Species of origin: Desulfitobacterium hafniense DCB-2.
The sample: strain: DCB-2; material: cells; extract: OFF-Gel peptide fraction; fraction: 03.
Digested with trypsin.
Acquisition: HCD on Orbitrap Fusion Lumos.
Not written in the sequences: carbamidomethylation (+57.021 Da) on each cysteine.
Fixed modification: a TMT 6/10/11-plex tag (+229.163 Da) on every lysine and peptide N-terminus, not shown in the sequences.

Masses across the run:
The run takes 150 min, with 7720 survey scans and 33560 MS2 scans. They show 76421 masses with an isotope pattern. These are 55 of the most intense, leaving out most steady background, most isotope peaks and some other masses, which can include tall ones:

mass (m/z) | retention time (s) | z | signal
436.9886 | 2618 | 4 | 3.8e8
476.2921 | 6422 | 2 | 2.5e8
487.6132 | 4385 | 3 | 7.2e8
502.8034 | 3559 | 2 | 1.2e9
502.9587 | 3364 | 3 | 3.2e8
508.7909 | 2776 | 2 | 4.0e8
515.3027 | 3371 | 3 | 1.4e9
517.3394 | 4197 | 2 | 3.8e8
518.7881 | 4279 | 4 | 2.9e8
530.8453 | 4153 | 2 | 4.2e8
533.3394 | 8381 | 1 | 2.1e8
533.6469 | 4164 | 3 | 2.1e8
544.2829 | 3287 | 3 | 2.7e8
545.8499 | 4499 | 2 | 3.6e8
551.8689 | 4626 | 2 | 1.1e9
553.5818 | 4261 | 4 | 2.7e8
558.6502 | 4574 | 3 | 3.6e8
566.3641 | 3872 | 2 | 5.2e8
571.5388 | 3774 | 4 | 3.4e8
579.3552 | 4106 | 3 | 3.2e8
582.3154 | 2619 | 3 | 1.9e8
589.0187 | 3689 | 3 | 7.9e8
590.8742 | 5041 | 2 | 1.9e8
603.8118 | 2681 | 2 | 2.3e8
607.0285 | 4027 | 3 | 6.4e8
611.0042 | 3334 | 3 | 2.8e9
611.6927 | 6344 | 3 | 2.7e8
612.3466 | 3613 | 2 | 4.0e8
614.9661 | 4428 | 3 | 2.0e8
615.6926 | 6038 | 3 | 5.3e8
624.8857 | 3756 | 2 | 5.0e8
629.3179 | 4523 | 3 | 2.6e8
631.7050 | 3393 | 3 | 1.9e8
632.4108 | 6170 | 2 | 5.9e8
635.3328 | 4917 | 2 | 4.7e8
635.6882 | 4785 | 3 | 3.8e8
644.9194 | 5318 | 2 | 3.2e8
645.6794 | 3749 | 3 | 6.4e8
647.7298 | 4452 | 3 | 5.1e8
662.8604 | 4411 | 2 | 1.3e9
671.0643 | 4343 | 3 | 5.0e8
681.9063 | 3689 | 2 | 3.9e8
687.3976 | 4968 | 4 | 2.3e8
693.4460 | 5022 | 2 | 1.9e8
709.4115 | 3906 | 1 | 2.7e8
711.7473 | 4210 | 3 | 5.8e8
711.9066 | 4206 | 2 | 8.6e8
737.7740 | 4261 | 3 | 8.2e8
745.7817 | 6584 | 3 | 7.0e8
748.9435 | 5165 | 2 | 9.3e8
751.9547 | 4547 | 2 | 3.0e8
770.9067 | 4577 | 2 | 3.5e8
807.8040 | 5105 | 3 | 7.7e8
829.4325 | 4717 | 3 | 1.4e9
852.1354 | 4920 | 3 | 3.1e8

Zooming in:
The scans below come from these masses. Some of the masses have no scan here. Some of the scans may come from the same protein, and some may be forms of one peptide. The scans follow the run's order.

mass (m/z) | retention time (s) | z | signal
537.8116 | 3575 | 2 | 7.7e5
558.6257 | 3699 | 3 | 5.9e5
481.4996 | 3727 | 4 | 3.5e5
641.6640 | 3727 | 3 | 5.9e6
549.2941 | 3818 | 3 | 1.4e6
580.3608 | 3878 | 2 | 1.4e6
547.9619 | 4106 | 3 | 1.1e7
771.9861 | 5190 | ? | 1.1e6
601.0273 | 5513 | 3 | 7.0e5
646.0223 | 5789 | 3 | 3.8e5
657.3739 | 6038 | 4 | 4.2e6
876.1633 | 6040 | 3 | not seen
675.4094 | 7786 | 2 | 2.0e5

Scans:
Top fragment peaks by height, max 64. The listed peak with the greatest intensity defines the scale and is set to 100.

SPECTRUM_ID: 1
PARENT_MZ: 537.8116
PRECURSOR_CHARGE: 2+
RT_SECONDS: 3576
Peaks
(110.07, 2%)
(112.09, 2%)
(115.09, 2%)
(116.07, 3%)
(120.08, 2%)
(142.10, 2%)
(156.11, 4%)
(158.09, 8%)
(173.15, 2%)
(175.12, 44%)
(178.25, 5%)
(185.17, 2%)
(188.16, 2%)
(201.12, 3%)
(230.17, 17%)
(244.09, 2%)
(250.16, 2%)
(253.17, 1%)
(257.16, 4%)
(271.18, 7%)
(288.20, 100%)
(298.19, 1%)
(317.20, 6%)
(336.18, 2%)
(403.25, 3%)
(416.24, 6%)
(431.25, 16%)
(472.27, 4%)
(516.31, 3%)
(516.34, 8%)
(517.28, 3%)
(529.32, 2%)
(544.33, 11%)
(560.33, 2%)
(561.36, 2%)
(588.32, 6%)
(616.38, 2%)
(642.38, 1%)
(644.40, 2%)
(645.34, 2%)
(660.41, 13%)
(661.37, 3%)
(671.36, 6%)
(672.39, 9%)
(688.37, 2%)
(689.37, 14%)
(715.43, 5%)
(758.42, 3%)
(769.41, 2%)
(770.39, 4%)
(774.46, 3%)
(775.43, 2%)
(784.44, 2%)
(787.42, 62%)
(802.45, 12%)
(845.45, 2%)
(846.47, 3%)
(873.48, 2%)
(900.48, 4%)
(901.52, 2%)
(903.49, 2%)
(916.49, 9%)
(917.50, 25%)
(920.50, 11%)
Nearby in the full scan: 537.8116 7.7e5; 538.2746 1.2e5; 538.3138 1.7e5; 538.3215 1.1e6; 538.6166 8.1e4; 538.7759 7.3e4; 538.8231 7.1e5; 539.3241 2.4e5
Labelled peaks: 175.12 = y1, 288.20 = y2, 758.42 = y6, 317.20 = b1, 431.25 = b2, 544.33 = b3, 672.39 = b4, 787.42 = b5, 158.09 = y1-NH3, 271.18 = y2-NH3, 769.41 = b5-H2O, 770.39 = b5-NH3, 403.25 = a2, 516.34 = a3, 644.40 = a4, 244.09 = internal-QD, 112.09 = immonium R-NH3, 230.17 = intact tag
Ranked matches: {"SNLQDIR": "firm, 98%"}

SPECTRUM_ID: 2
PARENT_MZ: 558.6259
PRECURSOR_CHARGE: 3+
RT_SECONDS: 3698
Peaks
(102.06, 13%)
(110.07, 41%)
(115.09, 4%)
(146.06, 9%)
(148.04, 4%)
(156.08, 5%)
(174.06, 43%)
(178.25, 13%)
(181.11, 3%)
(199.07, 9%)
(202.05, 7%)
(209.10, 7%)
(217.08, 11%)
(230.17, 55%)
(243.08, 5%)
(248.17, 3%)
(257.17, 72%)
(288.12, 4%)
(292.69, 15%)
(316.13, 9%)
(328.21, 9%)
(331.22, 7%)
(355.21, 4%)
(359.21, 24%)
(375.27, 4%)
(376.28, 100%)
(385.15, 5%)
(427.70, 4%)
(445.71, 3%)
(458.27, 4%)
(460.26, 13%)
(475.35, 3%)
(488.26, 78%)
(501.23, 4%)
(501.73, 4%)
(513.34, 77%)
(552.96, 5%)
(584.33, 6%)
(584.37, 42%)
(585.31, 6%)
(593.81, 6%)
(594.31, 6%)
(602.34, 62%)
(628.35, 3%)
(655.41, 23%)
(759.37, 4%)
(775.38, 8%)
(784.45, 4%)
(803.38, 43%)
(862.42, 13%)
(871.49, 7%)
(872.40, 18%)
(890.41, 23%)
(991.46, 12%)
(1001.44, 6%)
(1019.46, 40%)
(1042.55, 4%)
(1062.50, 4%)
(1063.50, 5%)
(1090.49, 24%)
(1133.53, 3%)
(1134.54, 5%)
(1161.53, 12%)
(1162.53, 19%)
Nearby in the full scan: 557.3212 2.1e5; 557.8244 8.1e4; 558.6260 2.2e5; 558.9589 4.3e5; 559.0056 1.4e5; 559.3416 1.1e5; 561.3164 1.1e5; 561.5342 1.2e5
Labelled peaks: 376.28 = y1, 513.34 = y2, 257.17 = y2++, 584.37 = y3, 292.69 = y3++, 655.41 = y4, 328.21 = y4++, 784.45 = y5, 871.49 = y6, 593.81 = y8++, 359.21 = b1, 488.26 = b2, 585.31 = b3, 803.38 = b4, 890.41 = b5, 1019.46 = b6, 1090.49 = b7, 1161.53 = b8, 872.40 = b5-H2O, 1001.44 = b6-H2O, 331.22 = a1, 460.26 = a2, 775.38 = a4, 862.42 = a5, 991.46 = a6, 1062.50 = a7, 1133.53 = a8, 181.11 = internal-AH-CO, 199.07 = internal-SE-H2O, 209.10 = internal-AH, 217.08 = internal-SE, 288.12 = internal-SEA, 316.13 = internal-PW[Dioxidation], 102.06 = immonium E, 110.07 = immonium H, 230.17 = intact tag, 594.31 = y8++ iso1, 1063.50 = a7 iso1
Ranked matches: {"EEPW[Dioxidation]SEAAHK": "good, 90%"}

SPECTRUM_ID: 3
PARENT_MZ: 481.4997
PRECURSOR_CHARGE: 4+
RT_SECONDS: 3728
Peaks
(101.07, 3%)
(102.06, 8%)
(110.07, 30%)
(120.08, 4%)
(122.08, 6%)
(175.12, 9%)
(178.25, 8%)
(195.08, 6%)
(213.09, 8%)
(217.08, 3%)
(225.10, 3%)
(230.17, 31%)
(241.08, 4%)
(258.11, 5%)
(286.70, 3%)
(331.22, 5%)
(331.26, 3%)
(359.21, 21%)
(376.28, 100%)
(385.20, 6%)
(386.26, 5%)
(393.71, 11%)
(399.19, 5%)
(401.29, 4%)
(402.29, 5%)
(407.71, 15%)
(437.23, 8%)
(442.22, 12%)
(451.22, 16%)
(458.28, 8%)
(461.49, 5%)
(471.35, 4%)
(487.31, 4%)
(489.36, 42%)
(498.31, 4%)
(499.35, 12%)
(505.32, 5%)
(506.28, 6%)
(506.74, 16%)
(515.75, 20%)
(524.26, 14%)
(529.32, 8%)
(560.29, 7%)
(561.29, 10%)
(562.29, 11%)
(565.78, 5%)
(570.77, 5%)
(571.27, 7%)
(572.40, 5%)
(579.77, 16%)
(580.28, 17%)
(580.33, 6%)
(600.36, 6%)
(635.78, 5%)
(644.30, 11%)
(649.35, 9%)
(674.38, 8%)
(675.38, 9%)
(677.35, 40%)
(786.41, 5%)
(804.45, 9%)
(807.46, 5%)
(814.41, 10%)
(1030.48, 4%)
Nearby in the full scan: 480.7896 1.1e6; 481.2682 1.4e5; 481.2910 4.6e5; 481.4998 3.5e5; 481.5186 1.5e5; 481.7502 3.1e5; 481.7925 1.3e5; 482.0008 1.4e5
Labelled peaks: 376.28 = y1, 489.36 = y2, 359.21 = b1, 506.28 = b2, 677.35 = b4, 814.41 = b5, 407.71 = b5++, 451.22 = b6++, 1030.48 = b7, 515.75 = b7++, 579.77 = b8++, 644.30 = b9++, 471.35 = y2-H2O, 572.40 = y3-CH4SO, 399.19 = b5-NH3++, 442.22 = b6-H2O++, 506.74 = b7-H2O++, 570.77 = b8-H2O++, 571.27 = b8-NH3++, 635.78 = b9-NH3++, 331.22 = a1, 649.35 = a4, 786.41 = a5, 217.08 = internal-SE, 225.10 = internal-HS, 258.11 = internal-EQ, 101.07 = immonium Q, 102.06 = immonium E, 110.07 = immonium H, 120.08 = immonium F, 230.17 = intact tag, 580.28 = b8++ iso1
Ranked matches: {"EFGNHSEQEM[Oxidation]IK": "firm, 99%"}

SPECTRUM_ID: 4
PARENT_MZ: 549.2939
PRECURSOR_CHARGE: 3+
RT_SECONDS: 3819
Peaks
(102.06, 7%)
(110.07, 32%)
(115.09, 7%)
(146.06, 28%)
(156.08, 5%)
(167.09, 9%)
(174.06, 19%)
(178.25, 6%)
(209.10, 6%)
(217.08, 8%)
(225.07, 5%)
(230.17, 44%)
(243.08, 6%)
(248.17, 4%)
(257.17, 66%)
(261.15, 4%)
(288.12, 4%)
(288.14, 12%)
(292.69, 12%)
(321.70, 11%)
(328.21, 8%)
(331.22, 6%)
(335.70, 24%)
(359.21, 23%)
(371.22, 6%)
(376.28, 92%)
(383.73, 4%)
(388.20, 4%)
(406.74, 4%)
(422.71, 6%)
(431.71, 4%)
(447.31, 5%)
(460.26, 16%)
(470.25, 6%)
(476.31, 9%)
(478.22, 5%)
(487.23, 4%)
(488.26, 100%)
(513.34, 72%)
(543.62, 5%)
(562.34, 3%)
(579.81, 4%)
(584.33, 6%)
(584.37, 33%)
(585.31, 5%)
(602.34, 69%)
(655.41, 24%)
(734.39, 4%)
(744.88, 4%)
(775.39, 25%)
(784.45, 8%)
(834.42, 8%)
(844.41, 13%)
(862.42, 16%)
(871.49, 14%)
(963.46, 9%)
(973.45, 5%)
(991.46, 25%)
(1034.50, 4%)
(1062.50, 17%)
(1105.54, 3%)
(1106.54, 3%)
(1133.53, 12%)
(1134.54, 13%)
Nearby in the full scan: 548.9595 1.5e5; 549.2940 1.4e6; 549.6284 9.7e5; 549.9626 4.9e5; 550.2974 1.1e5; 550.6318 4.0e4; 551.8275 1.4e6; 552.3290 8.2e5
Relative to scan 2, the neutral mass is about 28.00 Da lighter. Shared peaks include scan 2's y2, y2++, y3, y3++, y4, y4++, y5 and y6. Shifted by that mass: scan 2's b4 to 775.39, b5 to 862.42, b6 to 991.46, b7 to 1062.50, b8 to 1133.53.
Labelled peaks: 376.28 = y1, 513.34 = y2, 257.17 = y2++, 584.37 = y3, 292.69 = y3++, 655.41 = y4, 328.21 = y4++, 784.45 = y5, 871.49 = y6, 579.81 = y8++, 359.21 = b1, 488.26 = b2, 585.31 = b3, 775.39 = b4, 862.42 = b5, 991.46 = b6, 1062.50 = b7, 1133.53 = b8, 383.73 = y5-H2O++, 470.25 = b2-H2O, 844.41 = b5-H2O, 973.45 = b6-H2O, 331.22 = a1, 460.26 = a2, 834.42 = a5, 963.46 = a6, 1034.50 = a7, 1105.54 = a8, 209.10 = internal-AH, 217.08 = internal-SE, 288.12 = internal-SEA, 288.14 = internal-PW[Trp->Kynurenin], 102.06 = immonium E, 110.07 = immonium H, 230.17 = intact tag, 1106.54 = a8 iso1, 1134.54 = b8 iso1
Ranked matches: {"EEPW[Trp->Kynurenin]SEAAHK": "good, 90%"}

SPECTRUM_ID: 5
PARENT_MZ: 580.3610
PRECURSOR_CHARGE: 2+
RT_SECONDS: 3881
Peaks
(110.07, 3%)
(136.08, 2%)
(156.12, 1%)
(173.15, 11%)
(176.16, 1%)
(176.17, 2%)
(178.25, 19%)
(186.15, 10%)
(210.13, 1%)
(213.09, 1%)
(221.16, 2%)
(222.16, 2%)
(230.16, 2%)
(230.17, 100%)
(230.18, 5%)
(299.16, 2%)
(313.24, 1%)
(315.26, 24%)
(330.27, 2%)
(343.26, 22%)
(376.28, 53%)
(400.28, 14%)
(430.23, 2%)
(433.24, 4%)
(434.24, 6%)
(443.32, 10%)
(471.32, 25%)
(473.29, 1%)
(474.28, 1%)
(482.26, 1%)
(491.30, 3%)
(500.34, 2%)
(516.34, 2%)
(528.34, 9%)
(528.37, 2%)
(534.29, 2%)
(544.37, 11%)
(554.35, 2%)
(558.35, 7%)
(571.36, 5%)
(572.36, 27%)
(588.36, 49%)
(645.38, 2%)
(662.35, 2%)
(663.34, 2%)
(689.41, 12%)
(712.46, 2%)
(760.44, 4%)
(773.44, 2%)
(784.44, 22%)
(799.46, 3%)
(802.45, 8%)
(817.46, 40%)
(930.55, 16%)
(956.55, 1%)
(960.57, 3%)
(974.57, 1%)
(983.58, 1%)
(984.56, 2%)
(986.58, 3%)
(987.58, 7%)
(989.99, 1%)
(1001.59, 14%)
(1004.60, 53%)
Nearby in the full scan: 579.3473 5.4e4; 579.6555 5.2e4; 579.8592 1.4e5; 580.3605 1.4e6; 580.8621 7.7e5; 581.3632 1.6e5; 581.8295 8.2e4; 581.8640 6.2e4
Labelled peaks: 376.28 = y1, 491.30 = y2, 588.36 = y3, 689.41 = y4, 760.44 = y5, 817.46 = y6, 343.26 = b1, 400.28 = b2, 471.32 = b3, 572.36 = b4, 784.44 = b6, 473.29 = y2-H2O, 474.28 = y2-NH3, 799.46 = y6-H2O, 554.35 = b4-H2O, 315.26 = a1, 443.32 = a3, 544.37 = a4, 571.36 = p-H2O++, 213.09 = internal-PD, 230.17 = intact tag
Ranked matches: {"IGATPDK": "firm, 99%"}

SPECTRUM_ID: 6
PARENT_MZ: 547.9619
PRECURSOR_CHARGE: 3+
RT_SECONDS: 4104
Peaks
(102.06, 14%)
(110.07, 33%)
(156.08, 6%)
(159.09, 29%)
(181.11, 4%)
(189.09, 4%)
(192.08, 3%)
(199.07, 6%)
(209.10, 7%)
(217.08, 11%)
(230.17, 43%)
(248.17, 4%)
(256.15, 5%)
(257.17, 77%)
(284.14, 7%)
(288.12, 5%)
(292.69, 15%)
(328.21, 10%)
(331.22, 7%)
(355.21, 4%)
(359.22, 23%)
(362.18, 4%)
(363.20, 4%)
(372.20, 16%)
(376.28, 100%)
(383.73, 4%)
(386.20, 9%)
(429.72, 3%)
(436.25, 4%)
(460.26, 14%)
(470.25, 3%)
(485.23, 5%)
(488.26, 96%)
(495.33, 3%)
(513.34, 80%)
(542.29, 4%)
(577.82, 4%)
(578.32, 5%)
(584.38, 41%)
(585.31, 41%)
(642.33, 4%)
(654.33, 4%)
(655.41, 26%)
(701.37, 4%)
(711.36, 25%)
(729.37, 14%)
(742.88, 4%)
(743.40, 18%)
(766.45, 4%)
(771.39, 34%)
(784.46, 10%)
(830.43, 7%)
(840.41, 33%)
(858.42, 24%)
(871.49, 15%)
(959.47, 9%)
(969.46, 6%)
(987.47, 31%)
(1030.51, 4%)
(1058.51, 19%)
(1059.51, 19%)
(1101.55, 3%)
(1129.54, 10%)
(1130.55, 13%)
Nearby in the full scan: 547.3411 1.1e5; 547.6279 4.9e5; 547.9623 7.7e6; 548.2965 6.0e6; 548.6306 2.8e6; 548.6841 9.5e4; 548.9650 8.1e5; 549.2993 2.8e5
Compared with scan 4, this peptide measures about 4.00 Da lighter. Shared peaks include scan 4's y2, y2++, y3, y3++, y4, y4++, y5 and y6. Shifted by that mass: that scan's b4 to 771.39, b5 to 858.42, b6 to 987.47, b7 to 1058.51, b8 to 1129.54.
Labelled peaks: 376.28 = y1, 513.34 = y2, 257.17 = y2++, 584.38 = y3, 292.69 = y3++, 655.41 = y4, 328.21 = y4++, 784.46 = y5, 871.49 = y6, 436.25 = y6++, 577.82 = y8++, 642.33 = y9++, 359.22 = b1, 488.26 = b2, 585.31 = b3, 771.39 = b4, 858.42 = b5, 987.47 = b6, 1058.51 = b7, 1129.54 = b8, 495.33 = y2-H2O, 766.45 = y5-H2O, 383.73 = y5-H2O++, 470.25 = b2-H2O, 840.41 = b5-H2O, 969.46 = b6-H2O, 331.22 = a1, 460.26 = a2, 743.40 = a4, 830.43 = a5, 959.47 = a6, 1030.51 = a7, 1101.55 = a8, 181.11 = internal-AH-CO, 189.09 = internal-SE-CO, 199.07 = internal-SE-H2O, 209.10 = internal-AH, 217.08 = internal-SE, 256.15 = internal-PW-CO, 284.14 = internal-PW, 288.12 = internal-SEA, 102.06 = immonium E, 110.07 = immonium H, 159.09 = immonium W, 230.17 = intact tag, 578.32 = y8++ iso1, 1059.51 = b7 iso1, 1130.55 = b8 iso1
Ranked matches: {"EEPWSEAAHK": "firm, 99%"}

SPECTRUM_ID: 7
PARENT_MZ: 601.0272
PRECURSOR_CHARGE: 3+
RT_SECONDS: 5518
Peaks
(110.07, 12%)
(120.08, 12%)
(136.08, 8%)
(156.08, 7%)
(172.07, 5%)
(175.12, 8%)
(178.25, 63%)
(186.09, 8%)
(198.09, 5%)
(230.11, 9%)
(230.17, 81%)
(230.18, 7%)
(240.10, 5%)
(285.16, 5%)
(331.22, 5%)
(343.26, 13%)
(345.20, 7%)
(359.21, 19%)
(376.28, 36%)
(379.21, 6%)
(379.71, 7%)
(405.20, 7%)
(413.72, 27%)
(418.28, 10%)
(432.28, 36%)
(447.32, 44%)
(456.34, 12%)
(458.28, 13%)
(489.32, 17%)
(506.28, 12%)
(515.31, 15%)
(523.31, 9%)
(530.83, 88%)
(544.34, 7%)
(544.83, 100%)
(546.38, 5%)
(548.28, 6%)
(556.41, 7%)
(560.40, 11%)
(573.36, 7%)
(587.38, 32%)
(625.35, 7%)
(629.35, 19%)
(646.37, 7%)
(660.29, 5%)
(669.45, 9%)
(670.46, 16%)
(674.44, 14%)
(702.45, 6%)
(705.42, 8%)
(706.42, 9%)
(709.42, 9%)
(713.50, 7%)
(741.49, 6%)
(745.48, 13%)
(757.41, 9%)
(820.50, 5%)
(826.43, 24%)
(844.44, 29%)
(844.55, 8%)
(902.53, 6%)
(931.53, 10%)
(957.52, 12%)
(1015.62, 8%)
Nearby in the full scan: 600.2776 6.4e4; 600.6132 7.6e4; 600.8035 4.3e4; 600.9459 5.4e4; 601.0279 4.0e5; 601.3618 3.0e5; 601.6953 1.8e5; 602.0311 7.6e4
Labelled peaks: 376.28 = y1, 447.32 = y2, 560.40 = y3, 674.44 = y4, 745.48 = y5, 844.55 = y6, 345.20 = b1, 458.28 = b2, 515.31 = b3, 629.35 = b4, 757.41 = b5, 844.44 = b6, 957.52 = b7, 826.43 = b6-H2O, 285.16 = internal-IGN, 230.17 = intact tag
Ranked matches: {"DIGNQSIVANLAK": "firm, 99%"}

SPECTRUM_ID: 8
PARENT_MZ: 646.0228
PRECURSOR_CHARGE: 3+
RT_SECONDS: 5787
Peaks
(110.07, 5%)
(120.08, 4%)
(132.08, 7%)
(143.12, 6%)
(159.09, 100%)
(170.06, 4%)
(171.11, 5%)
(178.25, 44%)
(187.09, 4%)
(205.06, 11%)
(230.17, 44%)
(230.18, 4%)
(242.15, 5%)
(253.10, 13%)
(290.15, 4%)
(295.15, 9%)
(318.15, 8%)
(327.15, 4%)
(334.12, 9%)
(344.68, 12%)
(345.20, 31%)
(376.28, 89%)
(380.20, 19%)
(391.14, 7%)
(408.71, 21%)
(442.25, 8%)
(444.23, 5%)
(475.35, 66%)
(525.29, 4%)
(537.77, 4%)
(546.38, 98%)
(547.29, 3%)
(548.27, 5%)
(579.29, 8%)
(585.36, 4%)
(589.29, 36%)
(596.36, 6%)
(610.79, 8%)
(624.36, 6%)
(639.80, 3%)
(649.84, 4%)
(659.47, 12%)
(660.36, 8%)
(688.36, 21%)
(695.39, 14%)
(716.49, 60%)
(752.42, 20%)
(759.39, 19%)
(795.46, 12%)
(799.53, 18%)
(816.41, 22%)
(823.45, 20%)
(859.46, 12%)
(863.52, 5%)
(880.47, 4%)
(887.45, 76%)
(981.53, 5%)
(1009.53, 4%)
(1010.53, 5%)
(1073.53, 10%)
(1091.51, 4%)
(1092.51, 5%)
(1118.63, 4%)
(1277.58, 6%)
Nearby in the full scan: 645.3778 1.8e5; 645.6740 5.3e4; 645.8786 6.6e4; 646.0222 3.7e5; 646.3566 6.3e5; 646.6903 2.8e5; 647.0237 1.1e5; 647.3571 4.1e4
Labelled peaks: 376.28 = y1, 475.35 = y2, 546.38 = y3, 659.47 = y4, 716.49 = y5, 863.52 = y6, 345.20 = b1, 442.25 = b2, 589.29 = b3, 688.36 = b4, 759.39 = b5, 816.41 = b6, 887.45 = b7, 1073.53 = b8, 1277.58 = b10, 799.53 = y6-CH4SO, 525.29 = b3-CH4SO, 624.36 = b4-CH4SO, 695.39 = b5-CH4SO, 752.42 = b6-CH4SO, 823.45 = b7-CH4SO, 1009.53 = b8-CH4SO, 660.36 = a4, 859.46 = a7, 143.12 = internal-VA-CO, 171.11 = internal-VA, 205.06 = internal-M[Oxidation]G, 242.15 = internal-GLA, 318.15 = internal-M[Oxidation]VA, 334.12 = internal-WM[Oxidation], 391.14 = internal-WM[Oxidation]G, 159.09 = immonium W, 230.17 = intact tag, 1010.53 = b8-CH4SO iso1
Ranked matches: {"DPM[Oxidation]VAGAWM[Oxidation]GLAVK": "firm, 99%"}

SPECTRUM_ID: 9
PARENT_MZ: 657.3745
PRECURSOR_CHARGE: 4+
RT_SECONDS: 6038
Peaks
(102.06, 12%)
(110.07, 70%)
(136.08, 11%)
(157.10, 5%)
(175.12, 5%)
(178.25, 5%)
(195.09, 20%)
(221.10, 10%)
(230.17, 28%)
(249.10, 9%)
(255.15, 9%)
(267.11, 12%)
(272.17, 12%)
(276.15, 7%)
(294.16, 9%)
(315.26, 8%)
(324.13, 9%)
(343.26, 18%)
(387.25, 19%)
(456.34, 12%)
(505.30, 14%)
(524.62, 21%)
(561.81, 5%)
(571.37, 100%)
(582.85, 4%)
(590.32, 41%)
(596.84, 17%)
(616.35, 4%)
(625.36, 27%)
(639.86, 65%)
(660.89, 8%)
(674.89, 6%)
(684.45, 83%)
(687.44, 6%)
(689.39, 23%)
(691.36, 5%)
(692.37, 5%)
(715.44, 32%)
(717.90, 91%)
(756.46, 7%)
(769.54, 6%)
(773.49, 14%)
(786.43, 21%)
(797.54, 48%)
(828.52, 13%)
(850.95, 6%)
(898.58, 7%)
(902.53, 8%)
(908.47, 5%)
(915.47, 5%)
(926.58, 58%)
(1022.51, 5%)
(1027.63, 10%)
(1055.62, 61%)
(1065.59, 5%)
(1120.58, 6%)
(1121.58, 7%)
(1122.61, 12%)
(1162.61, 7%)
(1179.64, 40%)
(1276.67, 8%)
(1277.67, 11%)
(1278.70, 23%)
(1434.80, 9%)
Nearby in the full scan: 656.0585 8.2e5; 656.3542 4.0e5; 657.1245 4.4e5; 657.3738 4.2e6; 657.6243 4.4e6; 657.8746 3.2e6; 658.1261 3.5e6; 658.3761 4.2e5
Labelled peaks: 175.12 = y1, 272.17 = y2, 773.49 = y5, 387.25 = y5++, 902.53 = y6, 1065.59 = y7, 1122.61 = y8, 561.81 = y8++, 1179.64 = y9, 590.32 = y9++, 1278.70 = y10, 639.86 = y10++, 689.39 = y11++, 1434.80 = y12, 717.90 = y12++, 786.43 = y13++, 524.62 = y13+++, 850.95 = y14++, 915.47 = y15++, 343.26 = b1, 456.34 = b2, 571.37 = b3, 684.45 = b4, 797.54 = b5, 926.58 = b6, 1055.62 = b7, 596.84 = b8++, 625.36 = b9++, 674.89 = b10++, 255.15 = y2-NH3, 756.46 = y5-NH3, 1162.61 = y9-NH3, 616.35 = b9-H2O++, 315.26 = a1, 769.54 = a5, 898.58 = a6, 1027.63 = a7, 157.10 = internal-GV, 195.09 = internal-HG, 249.10 = internal-EH-H2O, 267.11 = internal-EH, 294.16 = internal-HGV, 324.13 = internal-EHG, 102.06 = immonium E, 110.07 = immonium H, 136.08 = immonium Y, 230.17 = intact tag
Ranked matches: {"LIDLLEEHGVVGGYEGSKPR": "firm, 99%"}

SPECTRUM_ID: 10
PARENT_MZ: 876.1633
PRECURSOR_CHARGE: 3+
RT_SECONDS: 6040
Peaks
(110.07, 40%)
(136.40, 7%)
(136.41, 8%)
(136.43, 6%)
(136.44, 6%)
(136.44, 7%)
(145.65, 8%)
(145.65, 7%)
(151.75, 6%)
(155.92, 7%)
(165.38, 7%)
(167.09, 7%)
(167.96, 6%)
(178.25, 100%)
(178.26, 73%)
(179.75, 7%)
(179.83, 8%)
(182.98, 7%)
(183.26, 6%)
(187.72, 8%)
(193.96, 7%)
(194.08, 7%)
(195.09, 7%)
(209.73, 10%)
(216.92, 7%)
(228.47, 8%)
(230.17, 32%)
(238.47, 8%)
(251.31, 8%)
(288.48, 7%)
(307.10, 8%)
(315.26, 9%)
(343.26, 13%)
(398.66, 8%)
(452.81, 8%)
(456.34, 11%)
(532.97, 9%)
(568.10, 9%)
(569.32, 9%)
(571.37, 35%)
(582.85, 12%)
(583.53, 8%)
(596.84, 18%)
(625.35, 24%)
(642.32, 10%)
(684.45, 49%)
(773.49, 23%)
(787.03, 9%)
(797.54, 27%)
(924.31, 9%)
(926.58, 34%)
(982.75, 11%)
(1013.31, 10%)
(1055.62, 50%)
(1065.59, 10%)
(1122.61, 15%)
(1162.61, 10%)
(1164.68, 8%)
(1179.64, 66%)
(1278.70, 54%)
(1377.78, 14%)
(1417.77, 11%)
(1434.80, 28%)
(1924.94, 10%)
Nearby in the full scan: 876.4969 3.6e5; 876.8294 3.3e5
The same neutral mass as scan 9, in a different charge state and at about the same time. Recurring here: that scan's b8++, b9++, y5, y7, y8, y9, y10 and y12.
Labelled peaks: 773.49 = y5, 1065.59 = y7, 1122.61 = y8, 1179.64 = y9, 1278.70 = y10, 1377.78 = y11, 1434.80 = y12, 343.26 = b1, 456.34 = b2, 571.37 = b3, 684.45 = b4, 797.54 = b5, 926.58 = b6, 1055.62 = b7, 596.84 = b8++, 625.35 = b9++, 1162.61 = y9-NH3, 1417.77 = y12-NH3, 315.26 = a1, 167.09 = internal-HG-CO, 195.09 = internal-HG, 110.07 = immonium H, 230.17 = intact tag
Ranked matches: {"LIDLLEEHGVVGGYEGSKPR": "firm, 99%"}

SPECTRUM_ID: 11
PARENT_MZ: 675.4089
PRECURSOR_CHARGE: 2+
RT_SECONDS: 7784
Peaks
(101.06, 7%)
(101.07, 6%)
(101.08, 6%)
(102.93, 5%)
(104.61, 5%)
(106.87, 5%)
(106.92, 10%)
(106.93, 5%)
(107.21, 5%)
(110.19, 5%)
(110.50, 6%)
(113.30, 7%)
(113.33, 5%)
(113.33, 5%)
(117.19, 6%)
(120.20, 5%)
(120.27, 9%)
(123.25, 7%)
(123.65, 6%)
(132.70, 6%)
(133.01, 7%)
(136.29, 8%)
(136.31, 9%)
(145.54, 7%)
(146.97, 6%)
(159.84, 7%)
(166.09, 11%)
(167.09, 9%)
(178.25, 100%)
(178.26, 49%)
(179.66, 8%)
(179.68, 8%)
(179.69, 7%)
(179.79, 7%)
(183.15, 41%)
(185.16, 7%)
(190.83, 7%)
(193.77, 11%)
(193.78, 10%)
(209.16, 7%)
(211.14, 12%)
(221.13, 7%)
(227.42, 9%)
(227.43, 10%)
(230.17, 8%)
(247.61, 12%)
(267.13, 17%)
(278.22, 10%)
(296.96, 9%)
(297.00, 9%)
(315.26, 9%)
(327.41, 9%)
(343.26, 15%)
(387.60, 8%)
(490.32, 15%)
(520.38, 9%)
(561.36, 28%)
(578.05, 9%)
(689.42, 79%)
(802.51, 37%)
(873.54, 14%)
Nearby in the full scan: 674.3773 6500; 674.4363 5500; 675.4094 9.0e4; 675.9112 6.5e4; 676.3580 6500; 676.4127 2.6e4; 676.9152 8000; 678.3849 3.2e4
Labelled peaks: 166.09 = y1, 267.13 = y2, 343.26 = b1, 490.32 = b2, 561.36 = b3, 689.42 = b4, 802.51 = b5, 873.54 = b6, 315.26 = a1, 101.07 = immonium Q, 230.17 = intact tag
Ranked matches: {"IFAQLAPITF": "firm, 99%"}

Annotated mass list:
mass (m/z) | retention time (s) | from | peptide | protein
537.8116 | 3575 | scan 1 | SNLQDIR | histidine kinase (B8FX95)
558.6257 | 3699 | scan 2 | EEPW[Dioxidation]SEAAHK | Cell divisionFtsK/SpoIIIE (B8FYQ4)
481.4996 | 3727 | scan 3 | EFGNHSEQEM[Oxidation]IK | histidine kinase (B8FX95)
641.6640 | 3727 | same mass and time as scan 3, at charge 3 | EFGNHSEQEM[Oxidation]IK | histidine kinase (B8FX95)
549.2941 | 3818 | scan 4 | EEPW[Trp->Kynurenin]SEAAHK | Cell divisionFtsK/SpoIIIE (B8FYQ4)
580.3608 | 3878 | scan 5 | IGATPDK | Uncharacterized protein (B8G0P6)
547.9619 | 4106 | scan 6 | EEPWSEAAHK | Cell divisionFtsK/SpoIIIE (B8FYQ4)
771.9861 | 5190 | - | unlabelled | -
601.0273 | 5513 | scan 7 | DIGNQSIVANLAK | Cell divisionFtsK/SpoIIIE (B8FYQ4)
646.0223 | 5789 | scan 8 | DPM[Oxidation]VAGAWM[Oxidation]GLAVK | Uncharacterized protein (B8G0P6)
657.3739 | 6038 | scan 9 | LIDLLEEHGVVGGYEGSKPR | Cell divisionFtsK/SpoIIIE (B8FYQ4)
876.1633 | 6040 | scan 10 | LIDLLEEHGVVGGYEGSKPR | Cell divisionFtsK/SpoIIIE (B8FYQ4)
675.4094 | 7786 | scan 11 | IFAQLAPITF | Zinc-finger domain-containing protein (B8FZU9)

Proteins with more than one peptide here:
- Scans 1 and 3: 2 peptides of histidine kinase (Dhaf_2790, B8FX95). These scans cover residues 90-101 and 238-244 of its 393 residues.
- Scans 2, 4, 6, 7, 9 and 10: 3 peptides of Cell divisionFtsK/SpoIIIE (Dhaf_2954, B8FYQ4). These scans cover residues 262-271, 525-537 and 841-860 of its 874 residues.
- Scans 5 and 8: 2 peptides of Uncharacterized protein (Dhaf_0247, B8G0P6). These scans cover residues 119-125 and 290-303 of its 489 residues.